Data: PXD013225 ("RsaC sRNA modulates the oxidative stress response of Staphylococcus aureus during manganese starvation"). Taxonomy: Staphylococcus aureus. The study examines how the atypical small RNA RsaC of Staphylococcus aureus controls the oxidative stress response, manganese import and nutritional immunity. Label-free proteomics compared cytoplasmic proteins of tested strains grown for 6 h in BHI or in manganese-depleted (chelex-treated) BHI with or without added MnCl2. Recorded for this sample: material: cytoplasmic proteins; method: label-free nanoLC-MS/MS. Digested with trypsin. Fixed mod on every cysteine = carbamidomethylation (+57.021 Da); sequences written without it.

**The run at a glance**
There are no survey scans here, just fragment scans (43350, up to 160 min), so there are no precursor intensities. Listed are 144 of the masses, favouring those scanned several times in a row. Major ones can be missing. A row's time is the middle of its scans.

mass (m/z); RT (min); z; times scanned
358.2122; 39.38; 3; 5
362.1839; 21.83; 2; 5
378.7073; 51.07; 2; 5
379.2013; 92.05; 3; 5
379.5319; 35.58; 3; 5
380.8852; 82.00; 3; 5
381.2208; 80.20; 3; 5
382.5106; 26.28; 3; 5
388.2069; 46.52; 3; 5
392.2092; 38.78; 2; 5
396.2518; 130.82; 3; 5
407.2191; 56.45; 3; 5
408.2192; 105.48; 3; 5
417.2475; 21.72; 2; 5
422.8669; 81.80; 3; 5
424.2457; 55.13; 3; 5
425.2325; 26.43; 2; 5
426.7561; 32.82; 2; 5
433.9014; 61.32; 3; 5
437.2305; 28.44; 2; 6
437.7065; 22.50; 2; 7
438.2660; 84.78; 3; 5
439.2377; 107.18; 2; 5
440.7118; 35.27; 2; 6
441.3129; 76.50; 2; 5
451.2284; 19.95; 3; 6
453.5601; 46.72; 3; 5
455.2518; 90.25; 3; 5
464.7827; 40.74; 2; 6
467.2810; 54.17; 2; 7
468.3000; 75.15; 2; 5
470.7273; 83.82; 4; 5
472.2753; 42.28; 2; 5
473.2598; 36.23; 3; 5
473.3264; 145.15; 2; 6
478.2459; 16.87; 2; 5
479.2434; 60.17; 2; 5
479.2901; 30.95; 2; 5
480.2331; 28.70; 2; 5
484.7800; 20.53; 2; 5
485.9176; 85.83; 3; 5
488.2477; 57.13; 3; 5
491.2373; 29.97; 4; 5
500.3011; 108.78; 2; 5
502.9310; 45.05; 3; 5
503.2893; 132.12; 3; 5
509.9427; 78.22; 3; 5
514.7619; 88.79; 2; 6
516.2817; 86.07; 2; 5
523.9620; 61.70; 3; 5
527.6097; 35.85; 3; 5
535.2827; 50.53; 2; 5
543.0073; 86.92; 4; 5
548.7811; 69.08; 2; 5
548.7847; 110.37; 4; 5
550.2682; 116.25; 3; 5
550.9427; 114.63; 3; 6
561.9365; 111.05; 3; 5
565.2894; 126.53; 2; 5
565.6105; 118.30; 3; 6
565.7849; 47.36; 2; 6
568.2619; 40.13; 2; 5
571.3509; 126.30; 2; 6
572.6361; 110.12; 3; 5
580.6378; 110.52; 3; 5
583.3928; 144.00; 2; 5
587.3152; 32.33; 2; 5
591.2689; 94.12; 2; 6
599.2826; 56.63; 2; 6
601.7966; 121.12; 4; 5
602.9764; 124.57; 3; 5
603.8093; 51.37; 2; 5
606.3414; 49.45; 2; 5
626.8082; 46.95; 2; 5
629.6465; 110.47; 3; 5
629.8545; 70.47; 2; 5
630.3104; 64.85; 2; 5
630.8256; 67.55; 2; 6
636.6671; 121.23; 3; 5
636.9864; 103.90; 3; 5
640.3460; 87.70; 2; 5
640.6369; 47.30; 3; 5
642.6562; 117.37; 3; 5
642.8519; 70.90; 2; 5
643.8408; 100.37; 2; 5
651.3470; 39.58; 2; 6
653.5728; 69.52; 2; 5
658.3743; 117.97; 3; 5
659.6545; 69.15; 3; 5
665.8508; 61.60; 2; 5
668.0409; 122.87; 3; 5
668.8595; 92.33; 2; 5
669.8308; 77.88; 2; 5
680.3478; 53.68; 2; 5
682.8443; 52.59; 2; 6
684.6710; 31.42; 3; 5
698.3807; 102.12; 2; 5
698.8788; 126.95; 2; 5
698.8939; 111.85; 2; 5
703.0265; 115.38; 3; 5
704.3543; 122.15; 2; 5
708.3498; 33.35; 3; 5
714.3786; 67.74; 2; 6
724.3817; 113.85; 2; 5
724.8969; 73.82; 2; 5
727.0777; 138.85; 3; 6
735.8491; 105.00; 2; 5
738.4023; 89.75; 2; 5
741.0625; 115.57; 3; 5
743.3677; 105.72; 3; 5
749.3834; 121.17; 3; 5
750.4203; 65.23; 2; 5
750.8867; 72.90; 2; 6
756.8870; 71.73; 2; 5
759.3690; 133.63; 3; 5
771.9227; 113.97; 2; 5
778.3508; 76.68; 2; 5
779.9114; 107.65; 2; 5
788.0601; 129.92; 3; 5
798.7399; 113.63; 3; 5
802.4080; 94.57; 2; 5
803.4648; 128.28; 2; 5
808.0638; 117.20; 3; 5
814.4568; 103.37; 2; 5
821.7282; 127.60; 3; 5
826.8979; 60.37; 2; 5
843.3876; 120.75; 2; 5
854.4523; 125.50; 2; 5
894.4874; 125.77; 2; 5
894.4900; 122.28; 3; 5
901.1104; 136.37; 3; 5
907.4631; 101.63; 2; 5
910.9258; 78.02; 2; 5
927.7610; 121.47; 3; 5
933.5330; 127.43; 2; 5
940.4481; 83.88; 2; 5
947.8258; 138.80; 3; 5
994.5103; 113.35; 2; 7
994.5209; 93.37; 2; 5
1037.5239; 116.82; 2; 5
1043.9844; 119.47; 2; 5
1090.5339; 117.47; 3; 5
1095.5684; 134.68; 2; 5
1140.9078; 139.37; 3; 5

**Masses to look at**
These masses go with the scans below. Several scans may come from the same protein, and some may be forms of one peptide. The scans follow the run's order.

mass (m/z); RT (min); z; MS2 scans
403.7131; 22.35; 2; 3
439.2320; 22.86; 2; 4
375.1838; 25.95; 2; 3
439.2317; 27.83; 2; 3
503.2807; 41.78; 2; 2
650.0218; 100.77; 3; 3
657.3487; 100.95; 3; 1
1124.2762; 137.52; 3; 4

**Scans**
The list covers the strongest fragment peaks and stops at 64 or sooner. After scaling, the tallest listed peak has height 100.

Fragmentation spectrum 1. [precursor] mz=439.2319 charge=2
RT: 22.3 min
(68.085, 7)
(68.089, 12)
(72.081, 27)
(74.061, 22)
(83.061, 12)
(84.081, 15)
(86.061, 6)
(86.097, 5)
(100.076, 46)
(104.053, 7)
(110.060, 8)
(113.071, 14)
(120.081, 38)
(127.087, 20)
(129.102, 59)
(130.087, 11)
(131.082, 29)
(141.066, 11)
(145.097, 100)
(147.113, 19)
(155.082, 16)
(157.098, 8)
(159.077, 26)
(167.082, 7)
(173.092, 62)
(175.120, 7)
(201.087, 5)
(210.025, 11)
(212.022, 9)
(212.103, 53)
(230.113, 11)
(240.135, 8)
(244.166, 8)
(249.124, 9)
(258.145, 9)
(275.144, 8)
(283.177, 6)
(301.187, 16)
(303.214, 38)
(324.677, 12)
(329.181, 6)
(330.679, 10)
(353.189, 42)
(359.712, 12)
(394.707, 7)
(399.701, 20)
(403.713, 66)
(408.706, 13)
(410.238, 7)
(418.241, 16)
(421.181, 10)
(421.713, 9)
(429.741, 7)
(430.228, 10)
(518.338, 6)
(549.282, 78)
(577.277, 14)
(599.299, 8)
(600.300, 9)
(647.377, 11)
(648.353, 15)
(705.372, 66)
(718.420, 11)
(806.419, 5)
Annotated peaks:
72.081  immonium V
74.061  immonium T
84.081  immonium K-NH3
104.053  immonium M
129.102  y1-H2O
130.087  y1-NH3
131.082  internal TG-CO
141.066  internal TG-H2O
145.097  a2
147.113  y1
155.082  b2-H2O
157.098  internal GV
159.077  internal TG
173.092  b2
212.103  b3-H2O
230.113  b3
240.135  internal TGV-H2O
258.145  internal TGV
275.144  y4 2+
301.187  a4
303.214  y2
324.677  y5 2+
329.181  b4
353.189  y6 2+
394.707  y7-H2O 2+
403.713  y7 2+
418.241  y3
430.228  parent-H2O 2+
549.282  y4
648.353  y5
705.372  y6
806.419  y7
Likeliest peptide: ATGVMDRK
Certainty: firm, 99%
Competing matches: none
Source protein: ATP synthase subunit alpha (atpA, P63675)

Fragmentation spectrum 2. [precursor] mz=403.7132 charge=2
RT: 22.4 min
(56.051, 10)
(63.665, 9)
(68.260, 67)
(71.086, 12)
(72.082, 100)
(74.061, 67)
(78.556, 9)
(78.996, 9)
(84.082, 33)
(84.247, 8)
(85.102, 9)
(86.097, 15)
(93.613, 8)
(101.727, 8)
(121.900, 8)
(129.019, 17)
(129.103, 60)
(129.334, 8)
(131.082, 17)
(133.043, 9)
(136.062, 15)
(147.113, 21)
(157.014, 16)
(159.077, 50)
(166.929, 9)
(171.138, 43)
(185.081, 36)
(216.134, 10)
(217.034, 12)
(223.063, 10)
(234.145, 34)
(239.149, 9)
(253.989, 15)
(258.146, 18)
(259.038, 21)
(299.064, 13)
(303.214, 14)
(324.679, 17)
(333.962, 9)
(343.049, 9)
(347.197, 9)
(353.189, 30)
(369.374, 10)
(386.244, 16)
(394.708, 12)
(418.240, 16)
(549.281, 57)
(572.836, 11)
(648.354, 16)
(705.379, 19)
Relative to scan 1, this peptide measures about 71.04 Da lighter. Shared peaks include scan 1's y1, y2, y3, y4, y5, y5 2+, y6 and y6 2+. Shifted by that mass: scan 1's b3 to 159.077 (b2 here), b4 to 258.146 (b3 here).
Annotated peaks:
72.082  immonium V
74.061  a1
84.082  immonium K-NH3
129.103  y1-H2O
131.082  a2
147.113  y1
159.077  b2
258.146  b3
303.214  y2
324.679  y5 2+
353.189  y6 2+
394.708  parent-H2O 2+
418.240  y3
549.281  y4
648.354  y5
705.379  y6
Likeliest peptide: TGVMDRK
Certainty: firm, 99%
Competing matches: none
Source protein: ATP synthase subunit alpha (atpA, P63675)

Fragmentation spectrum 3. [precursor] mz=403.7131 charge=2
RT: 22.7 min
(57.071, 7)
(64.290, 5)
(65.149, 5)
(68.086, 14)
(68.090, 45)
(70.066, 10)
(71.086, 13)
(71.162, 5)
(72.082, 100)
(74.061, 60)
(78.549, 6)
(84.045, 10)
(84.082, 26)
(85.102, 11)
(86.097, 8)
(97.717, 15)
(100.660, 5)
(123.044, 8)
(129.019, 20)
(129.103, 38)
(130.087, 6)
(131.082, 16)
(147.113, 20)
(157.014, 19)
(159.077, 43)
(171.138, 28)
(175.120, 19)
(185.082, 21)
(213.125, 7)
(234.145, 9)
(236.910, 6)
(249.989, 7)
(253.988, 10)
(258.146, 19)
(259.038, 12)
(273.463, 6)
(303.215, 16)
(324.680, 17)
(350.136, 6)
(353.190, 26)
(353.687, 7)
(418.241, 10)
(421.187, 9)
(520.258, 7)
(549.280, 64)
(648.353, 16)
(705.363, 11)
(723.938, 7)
The same precursor as scan 2 and at about the same time. Recurring here: that scan's b3, y1, y2, y3, y4, y5, y5 2+ and y6 2+.
Annotated peaks:
72.082  immonium V
74.061  a1
84.082  immonium K-NH3
129.103  y1-H2O
130.087  y1-NH3
131.082  a2
147.113  y1
159.077  b2
258.146  b3
303.215  y2
324.680  y5 2+
353.190  y6 2+
418.241  y3
549.280  y4
648.353  y5
Likeliest peptide: TGVMDRK
Certainty: firm, 99%
Competing matches: none
Source protein: ATP synthase subunit alpha (atpA, P63675)

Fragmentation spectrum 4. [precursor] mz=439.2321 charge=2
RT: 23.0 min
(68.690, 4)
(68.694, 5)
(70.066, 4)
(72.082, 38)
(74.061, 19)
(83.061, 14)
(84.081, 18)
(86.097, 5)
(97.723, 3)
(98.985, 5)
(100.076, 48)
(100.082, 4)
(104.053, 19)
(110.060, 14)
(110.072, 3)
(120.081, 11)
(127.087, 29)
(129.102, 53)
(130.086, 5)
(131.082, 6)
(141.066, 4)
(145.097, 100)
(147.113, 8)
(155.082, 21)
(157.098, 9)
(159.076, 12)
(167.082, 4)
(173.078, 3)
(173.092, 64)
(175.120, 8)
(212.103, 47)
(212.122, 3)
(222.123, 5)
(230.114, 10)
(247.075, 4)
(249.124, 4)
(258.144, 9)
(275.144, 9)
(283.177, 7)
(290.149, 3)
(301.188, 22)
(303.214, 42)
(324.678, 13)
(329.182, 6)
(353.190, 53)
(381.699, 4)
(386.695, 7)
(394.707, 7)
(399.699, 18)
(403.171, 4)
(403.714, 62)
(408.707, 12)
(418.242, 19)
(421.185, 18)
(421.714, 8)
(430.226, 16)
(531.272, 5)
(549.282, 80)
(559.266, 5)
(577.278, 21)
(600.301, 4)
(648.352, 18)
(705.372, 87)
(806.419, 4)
Same precursor as scan 1. Recurring here: that scan's y4, y4 2+, y5, y5 2+, y6, y6 2+, y7 and y7 2+.
Annotated peaks:
72.082  immonium V
74.061  immonium T
84.081  immonium K-NH3
104.053  immonium M
129.102  y1-H2O
130.086  y1-NH3
131.082  internal TG-CO
141.066  internal TG-H2O
145.097  a2
147.113  y1
155.082  b2-H2O
157.098  internal GV
159.076  internal TG
173.092  b2
212.103  b3-H2O
230.114  b3
247.075  internal MD
258.144  internal TGV
275.144  y4 2+
301.188  a4
303.214  y2
324.678  y5 2+
329.182  b4
353.190  y6 2+
394.707  y7-H2O 2+
403.714  y7 2+
418.242  y3
430.226  parent-H2O 2+
531.272  y4-H2O
549.282  y4
648.352  y5
705.372  y6
806.419  y7
Likeliest peptide: ATGVMDRK
Certainty: firm, 99%
Competing matches: none
Source protein: ATP synthase subunit alpha (atpA, P63675)

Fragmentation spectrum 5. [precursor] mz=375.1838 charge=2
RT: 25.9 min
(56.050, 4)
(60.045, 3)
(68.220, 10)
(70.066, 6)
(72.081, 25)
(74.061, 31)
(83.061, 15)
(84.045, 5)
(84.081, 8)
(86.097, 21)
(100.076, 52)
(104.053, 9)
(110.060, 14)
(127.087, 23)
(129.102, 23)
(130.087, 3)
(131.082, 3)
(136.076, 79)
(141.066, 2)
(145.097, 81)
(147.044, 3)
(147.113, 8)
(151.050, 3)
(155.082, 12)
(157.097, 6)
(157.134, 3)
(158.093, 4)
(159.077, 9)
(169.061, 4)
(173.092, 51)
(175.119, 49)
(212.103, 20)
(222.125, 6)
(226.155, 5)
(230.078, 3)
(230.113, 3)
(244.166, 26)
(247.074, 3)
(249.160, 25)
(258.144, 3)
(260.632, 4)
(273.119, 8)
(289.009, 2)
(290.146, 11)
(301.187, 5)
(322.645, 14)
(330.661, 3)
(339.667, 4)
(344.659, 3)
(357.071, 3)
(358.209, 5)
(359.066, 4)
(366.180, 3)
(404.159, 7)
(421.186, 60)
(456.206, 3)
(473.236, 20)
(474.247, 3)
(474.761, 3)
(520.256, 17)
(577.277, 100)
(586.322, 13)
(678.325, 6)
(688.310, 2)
Relative to scan 1, the neutral mass is about 128.10 Da lighter. Recurring here: scan 1's b2 and b3. Shifted by that mass, divided by the ion's charge: that scan's y2 to 175.119 (y1 here), y3 to 290.146 (y2 here), y4 to 421.186 (y3 here), y5 to 520.256 (y4 here), y5 2+ to 260.632 (y4 2+ here).
Annotated peaks:
72.081  immonium V
74.061  immonium T
104.053  immonium M
129.102  internal GV-CO
131.082  internal TG-CO
141.066  internal TG-H2O
145.097  a2
155.082  b2-H2O
157.097  internal GV
158.093  y1-NH3
159.077  internal TG
173.092  b2
175.119  y1
212.103  b3-H2O
230.113  b3
247.074  internal MD
258.144  internal TGV
260.632  y4 2+
273.119  y2-NH3
290.146  y2
330.661  y6-H2O 2+
339.667  y6 2+
366.180  parent-H2O 2+
404.159  y3-NH3
421.186  y3
520.256  y4
577.277  y5
678.325  y6
Likeliest peptide: ATGVMDR
Certainty: firm, 99%
Competing matches: none
Source protein: ATP synthase subunit alpha (atpA, P63675)

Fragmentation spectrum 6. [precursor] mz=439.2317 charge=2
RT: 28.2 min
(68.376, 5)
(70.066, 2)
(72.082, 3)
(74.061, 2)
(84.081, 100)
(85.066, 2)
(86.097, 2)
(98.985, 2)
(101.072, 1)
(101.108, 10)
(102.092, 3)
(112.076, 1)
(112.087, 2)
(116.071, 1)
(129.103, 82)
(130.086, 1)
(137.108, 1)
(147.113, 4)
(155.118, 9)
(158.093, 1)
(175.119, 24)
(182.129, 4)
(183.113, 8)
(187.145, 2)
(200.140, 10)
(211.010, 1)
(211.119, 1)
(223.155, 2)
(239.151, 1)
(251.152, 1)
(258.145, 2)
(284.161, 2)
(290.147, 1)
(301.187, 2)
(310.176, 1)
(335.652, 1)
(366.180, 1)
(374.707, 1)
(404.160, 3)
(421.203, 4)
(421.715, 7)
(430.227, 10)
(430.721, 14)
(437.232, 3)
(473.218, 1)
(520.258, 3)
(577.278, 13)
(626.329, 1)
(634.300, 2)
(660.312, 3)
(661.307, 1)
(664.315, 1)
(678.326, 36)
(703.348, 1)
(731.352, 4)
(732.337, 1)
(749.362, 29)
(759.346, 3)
Against scan 5, this peptide measures about 128.10 Da heavier. Recurring here: scan 5's y1, y2, y4, y5 and y6. Moved by the same mass: scan 5's b2 to 301.187 (b3 here).
Annotated peaks:
72.082  immonium V
74.061  immonium T
84.081  immonium K-NH3
101.108  a1
112.087  immonium R-NH3
158.093  y1-NH3
175.119  y1
182.129  b2-H2O
183.113  b2-NH3
200.140  b2
258.145  internal TGV
284.161  b3-NH3
290.147  y2
301.187  b3
366.180  y7-H2O 2+
404.160  y3-NH3
430.227  parent-H2O 2+
430.721  parent-NH3 2+
520.258  y4
577.278  y5
660.312  y6-H2O
678.326  y6
703.348  b7
731.352  y7-H2O
732.337  y7-NH3
749.362  y7
Likeliest peptide: KATGVMDR
Certainty: firm, 99%
Competing matches: none
Source protein: ATP synthase subunit alpha (atpA, P63675)

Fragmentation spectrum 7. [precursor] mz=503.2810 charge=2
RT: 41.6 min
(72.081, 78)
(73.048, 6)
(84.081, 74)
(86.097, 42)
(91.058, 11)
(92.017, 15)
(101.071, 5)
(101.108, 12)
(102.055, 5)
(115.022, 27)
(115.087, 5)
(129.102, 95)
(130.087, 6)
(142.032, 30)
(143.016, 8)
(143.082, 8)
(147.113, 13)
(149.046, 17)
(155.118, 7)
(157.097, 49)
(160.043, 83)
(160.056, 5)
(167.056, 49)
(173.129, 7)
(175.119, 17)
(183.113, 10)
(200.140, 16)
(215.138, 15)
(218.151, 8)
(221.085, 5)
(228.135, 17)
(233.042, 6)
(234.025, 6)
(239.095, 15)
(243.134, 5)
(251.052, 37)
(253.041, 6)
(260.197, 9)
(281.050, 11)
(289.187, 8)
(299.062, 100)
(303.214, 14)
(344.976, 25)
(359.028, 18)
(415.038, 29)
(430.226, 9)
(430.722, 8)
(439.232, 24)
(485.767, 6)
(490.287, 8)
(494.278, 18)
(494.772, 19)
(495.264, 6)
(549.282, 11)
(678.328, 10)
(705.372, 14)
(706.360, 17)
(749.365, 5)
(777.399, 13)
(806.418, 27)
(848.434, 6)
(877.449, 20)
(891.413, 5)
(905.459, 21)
Compared with scan 4, this peptide measures about 128.10 Da heavier. The peaks in common include scan 4's y1, y2, y4, y6 and y7.
Annotated peaks:
72.081  immonium V
84.081  immonium K-NH3
101.108  a1
129.102  y1-H2O
130.087  y1-NH3
147.113  y1
183.113  b2-NH3
200.140  b2
303.214  y2
430.226  b8 2+
430.722  y8-NH3 2+
439.232  y8 2+
494.278  parent-H2O 2+
549.282  y4
705.372  y6
806.418  y7
877.449  y8
Likeliest peptide: KATGVMDRK
Certainty: firm, 99%
Competing matches: none
Source protein: ATP synthase subunit alpha (atpA, P63675)

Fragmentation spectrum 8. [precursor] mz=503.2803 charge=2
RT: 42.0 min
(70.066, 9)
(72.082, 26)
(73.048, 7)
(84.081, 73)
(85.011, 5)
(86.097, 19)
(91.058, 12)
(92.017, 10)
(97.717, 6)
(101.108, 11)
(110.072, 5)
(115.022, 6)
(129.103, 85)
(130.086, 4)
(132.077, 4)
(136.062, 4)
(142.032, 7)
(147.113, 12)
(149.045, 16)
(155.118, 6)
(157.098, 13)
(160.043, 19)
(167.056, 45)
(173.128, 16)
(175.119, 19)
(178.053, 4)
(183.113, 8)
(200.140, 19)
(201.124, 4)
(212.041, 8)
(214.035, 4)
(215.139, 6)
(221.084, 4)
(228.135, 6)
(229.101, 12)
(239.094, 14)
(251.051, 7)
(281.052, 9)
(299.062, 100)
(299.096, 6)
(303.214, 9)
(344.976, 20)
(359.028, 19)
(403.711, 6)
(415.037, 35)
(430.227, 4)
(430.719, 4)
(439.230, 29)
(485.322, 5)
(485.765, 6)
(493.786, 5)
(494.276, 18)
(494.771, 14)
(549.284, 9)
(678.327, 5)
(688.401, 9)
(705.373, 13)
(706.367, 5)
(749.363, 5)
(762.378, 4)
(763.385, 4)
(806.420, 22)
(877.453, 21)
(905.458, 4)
Same precursor as scan 7 and at about the same time. Recurring here: that scan's b8 2+, y1, y2, y4, y6, y7, y8 and y8 2+.
Annotated peaks:
72.082  immonium V
84.081  immonium K-NH3
101.108  a1
129.103  y1-H2O
130.086  y1-NH3
147.113  y1
183.113  b2-NH3
200.140  b2
303.214  y2
403.711  y7 2+
430.227  b8 2+
430.719  y8-NH3 2+
439.230  y8 2+
494.276  parent-H2O 2+
494.771  parent-NH3 2+
549.284  y4
705.373  y6
806.420  y7
877.453  y8
Likeliest peptide: KATGVMDRK
Certainty: firm, 99%
Competing matches: none
Source protein: ATP synthase subunit alpha (atpA, P63675)

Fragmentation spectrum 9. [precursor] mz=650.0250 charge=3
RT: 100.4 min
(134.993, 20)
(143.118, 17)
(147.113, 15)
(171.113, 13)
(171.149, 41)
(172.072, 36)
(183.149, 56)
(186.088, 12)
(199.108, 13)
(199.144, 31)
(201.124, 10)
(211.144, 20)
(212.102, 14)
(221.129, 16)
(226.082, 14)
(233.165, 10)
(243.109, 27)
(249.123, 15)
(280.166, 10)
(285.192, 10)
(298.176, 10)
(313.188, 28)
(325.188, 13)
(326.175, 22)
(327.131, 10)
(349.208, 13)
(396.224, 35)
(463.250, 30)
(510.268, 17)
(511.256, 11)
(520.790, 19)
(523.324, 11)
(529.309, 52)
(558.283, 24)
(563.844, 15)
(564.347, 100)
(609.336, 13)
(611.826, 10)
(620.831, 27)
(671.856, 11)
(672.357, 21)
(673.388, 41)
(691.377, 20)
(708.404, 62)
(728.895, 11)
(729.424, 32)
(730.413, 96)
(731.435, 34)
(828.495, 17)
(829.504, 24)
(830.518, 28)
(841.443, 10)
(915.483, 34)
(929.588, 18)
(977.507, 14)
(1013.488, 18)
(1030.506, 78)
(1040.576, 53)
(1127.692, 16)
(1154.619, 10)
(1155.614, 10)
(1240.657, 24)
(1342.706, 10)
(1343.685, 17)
Annotated peaks:
147.113  y1
171.149  a2
199.144  b2
285.192  a3
313.188  b3
325.188  internal NPL
349.208  y3
396.224  internal PLGQ
463.250  y4
523.324  b5
611.826  y12-H2O 2+
620.831  y12 2+
673.388  y6
691.377  b7-NH3
708.404  b7
730.413  y7
841.443  y8-NH3
915.483  y9
1013.488  y10-NH3
1030.506  y10
1240.657  y12
Likeliest peptide: VVNPLGQPIDGQGPINTTK
Certainty: firm, 99%
Competing matches: none
Source protein: ATP synthase subunit alpha (atpA, P63675)
Probably mixed in: NGATFISTNPDVSIPKER/3 at m/z 649.34, with b2 172.072, b3 243.109, y4 529.309, y6 729.424, y7 828.495, y9 1040.576, y10 1154.619

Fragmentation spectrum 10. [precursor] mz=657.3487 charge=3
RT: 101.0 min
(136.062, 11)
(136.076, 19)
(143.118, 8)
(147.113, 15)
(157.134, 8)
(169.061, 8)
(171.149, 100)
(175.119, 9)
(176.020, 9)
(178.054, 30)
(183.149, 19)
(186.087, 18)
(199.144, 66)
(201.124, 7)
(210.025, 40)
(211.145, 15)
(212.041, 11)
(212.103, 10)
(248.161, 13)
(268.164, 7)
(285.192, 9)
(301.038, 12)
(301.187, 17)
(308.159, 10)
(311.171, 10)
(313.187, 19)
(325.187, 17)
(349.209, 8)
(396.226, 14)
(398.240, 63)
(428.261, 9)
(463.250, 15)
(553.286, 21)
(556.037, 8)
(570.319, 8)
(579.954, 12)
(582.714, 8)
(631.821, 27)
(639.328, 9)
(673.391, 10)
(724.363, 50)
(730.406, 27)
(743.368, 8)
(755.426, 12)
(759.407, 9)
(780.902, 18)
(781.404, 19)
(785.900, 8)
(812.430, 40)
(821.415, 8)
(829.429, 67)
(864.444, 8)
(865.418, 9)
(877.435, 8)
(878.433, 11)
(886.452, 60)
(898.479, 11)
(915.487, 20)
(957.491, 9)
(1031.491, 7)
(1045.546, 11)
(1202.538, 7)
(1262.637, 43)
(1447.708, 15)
Against scan 9, the neutral mass is about 21.97 Da heavier. The peaks in common include scan 9's b2, b3, y1, y3, y4, y6, y7 and y9. Shifted by that mass, divided by the ion's charge: scan 9's y12 to 1262.637, y12 2+ to 631.821.
Annotated peaks:
147.113  y1
171.149  a2
183.149  internal PL-CO
186.087  internal GQ
199.144  b2
211.145  internal PL
212.103  internal NP
248.161  y2
268.164  internal PLG
285.192  a3
311.171  internal VNP
313.187  b3
325.187  internal NPL
349.209  y3
396.226  internal PLGQ
463.250  y4
553.286  y16 3+
631.821  y12 2+
673.391  y6
724.363  y14 2+
730.406  y7
780.902  y15 2+
781.404  y15 2+ M+1
829.429  y16 2+
877.435  y17-H2O 2+
886.452  y17 2+
915.487  y9
1262.637  y12
1447.708  y14
Likeliest peptide: VVNPLGQPIDGQGPINTTK with a sodium ion in place of a proton (+21.982 Da); the site is not settled
Certainty: good, 90%
Competing matches: none
Source protein: ATP synthase subunit alpha (atpA, P63675)

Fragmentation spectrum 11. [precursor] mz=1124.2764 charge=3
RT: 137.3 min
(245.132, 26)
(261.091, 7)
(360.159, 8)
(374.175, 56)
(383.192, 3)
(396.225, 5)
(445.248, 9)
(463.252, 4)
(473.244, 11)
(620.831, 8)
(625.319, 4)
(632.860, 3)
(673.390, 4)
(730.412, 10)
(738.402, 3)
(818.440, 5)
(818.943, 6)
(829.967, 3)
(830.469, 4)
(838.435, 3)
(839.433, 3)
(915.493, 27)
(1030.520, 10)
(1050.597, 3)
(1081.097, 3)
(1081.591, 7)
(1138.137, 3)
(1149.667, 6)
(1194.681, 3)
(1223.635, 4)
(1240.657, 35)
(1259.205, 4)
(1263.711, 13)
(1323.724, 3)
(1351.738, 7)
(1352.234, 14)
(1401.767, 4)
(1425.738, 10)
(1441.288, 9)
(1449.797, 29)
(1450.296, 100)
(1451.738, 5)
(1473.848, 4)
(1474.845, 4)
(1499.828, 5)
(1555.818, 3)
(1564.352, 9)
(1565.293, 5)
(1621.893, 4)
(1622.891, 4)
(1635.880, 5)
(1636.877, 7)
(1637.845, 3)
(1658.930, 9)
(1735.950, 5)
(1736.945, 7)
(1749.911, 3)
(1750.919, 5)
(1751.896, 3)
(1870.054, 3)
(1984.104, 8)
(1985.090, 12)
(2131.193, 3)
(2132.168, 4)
Relative to scan 9, this peptide measures about 1422.75 Da heavier. The peaks in common include scan 9's y4, y6, y7, y9, y10, y12 and y12 2+. Moved by the same mass: that scan's b2 to 1621.893 (b15 here), b3 to 1735.950 (b16 here).
Annotated peaks:
245.132  b2
261.091  internal ME
360.159  internal MEV
374.175  b3
383.192  internal PVGE
396.225  internal PLGQ
445.248  a4
463.252  y4
473.244  b4
620.831  y12 2+
625.319  internal PVGEEL
673.390  y6
730.412  y7
818.440  y16 2+
818.943  y16 2+ M+1
915.493  y9
1030.520  y10
1081.097  y21 2+
1081.591  y21 2+ M+1
1223.635  y12-NH3
1240.657  y12
1351.738  y26 2+
1352.234  y26 2+ M+1
1425.738  y14
1441.288  y28-NH3 2+
1449.797  y28 2+
1621.893  b15
1622.891  b15 M+1
1635.880  y16
1636.877  y16 M+1
1735.950  b16
1736.945  b16 M+1
1749.911  y17
1750.919  y17 M+1
1985.090  b19-H2O
Likeliest peptide: IMEVPVGEELIGRVVNPLGQPIDGQGPINTTK
Certainty: good, 90%
Competing matches: none
Source protein: ATP synthase subunit alpha (atpA, P63675)

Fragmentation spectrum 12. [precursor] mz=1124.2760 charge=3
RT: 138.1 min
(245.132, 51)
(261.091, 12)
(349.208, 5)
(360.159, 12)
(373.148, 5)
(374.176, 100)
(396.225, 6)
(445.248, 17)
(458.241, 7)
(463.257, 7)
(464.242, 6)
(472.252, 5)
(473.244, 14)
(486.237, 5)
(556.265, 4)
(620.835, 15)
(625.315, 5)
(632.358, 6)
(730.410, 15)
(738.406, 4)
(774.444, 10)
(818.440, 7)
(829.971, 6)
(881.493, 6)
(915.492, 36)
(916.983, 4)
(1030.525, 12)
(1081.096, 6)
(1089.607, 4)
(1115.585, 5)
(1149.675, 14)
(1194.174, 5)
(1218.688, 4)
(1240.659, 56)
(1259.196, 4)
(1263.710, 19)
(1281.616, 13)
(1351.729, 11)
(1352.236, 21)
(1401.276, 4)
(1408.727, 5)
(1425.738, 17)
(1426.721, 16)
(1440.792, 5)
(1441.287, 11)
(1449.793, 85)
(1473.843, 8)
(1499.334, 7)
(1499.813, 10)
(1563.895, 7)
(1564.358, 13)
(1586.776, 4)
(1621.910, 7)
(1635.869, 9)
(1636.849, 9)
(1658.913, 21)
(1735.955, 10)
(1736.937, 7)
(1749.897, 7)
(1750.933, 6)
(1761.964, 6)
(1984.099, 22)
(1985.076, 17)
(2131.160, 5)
The same precursor as scan 11. Shared peaks include that scan's y12 2+, y14, y16, y16 2+, y17, y21 2+, y26 2+ and y28 2+.
Annotated peaks:
245.132  b2
261.091  internal ME
349.208  y3
360.159  internal MEV
374.176  b3
396.225  internal PLGQ
445.248  y4-H2O
458.241  y9 2+
463.257  y4
473.244  b4
620.835  y12 2+
730.410  y7
818.440  y16 2+
915.492  y9
1030.525  y10
1081.096  y21 2+
1194.174  y23 2+
1240.659  y12
1351.729  y26 2+
1352.236  y26 2+ M+1
1401.276  y27 2+
1408.727  y14-NH3
1425.738  y14
1440.792  y28-H2O 2+
1441.287  y28-NH3 2+
1449.793  y28 2+
1499.334  y29 2+
1621.910  b15
1635.869  y16
1735.955  b16
1749.897  y17
1985.076  b19-H2O
2131.160  b20
Likeliest peptide: IMEVPVGEELIGRVVNPLGQPIDGQGPINTTK
Certainty: firm, 99%
Competing matches: none
Source protein: ATP synthase subunit alpha (atpA, P63675)

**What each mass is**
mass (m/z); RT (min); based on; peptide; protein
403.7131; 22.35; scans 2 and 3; TGVMDRK; atpA
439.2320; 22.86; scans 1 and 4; ATGVMDRK; atpA
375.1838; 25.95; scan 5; ATGVMDR; atpA
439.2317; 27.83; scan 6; KATGVMDR; atpA
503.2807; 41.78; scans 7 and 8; KATGVMDRK; atpA
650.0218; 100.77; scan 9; VVNPLGQPIDGQGPINTTK; atpA
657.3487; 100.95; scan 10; VVNPLGQPIDGQGPINTTK and a sodium ion in place of a proton (+21.982 Da), position not fixed by the fragments; atpA
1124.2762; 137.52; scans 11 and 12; IMEVPVGEELIGRVVNPLGQPIDGQGPINTTK; atpA

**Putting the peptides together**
- Scans 1, 2, 3, 4, 5, 6, 7, 8, 9, 10, 11 and 12: 7 peptides of ATP synthase subunit alpha (atpA, P63675). These scans cover residues 94-125 and 132-140 of its 502 residues.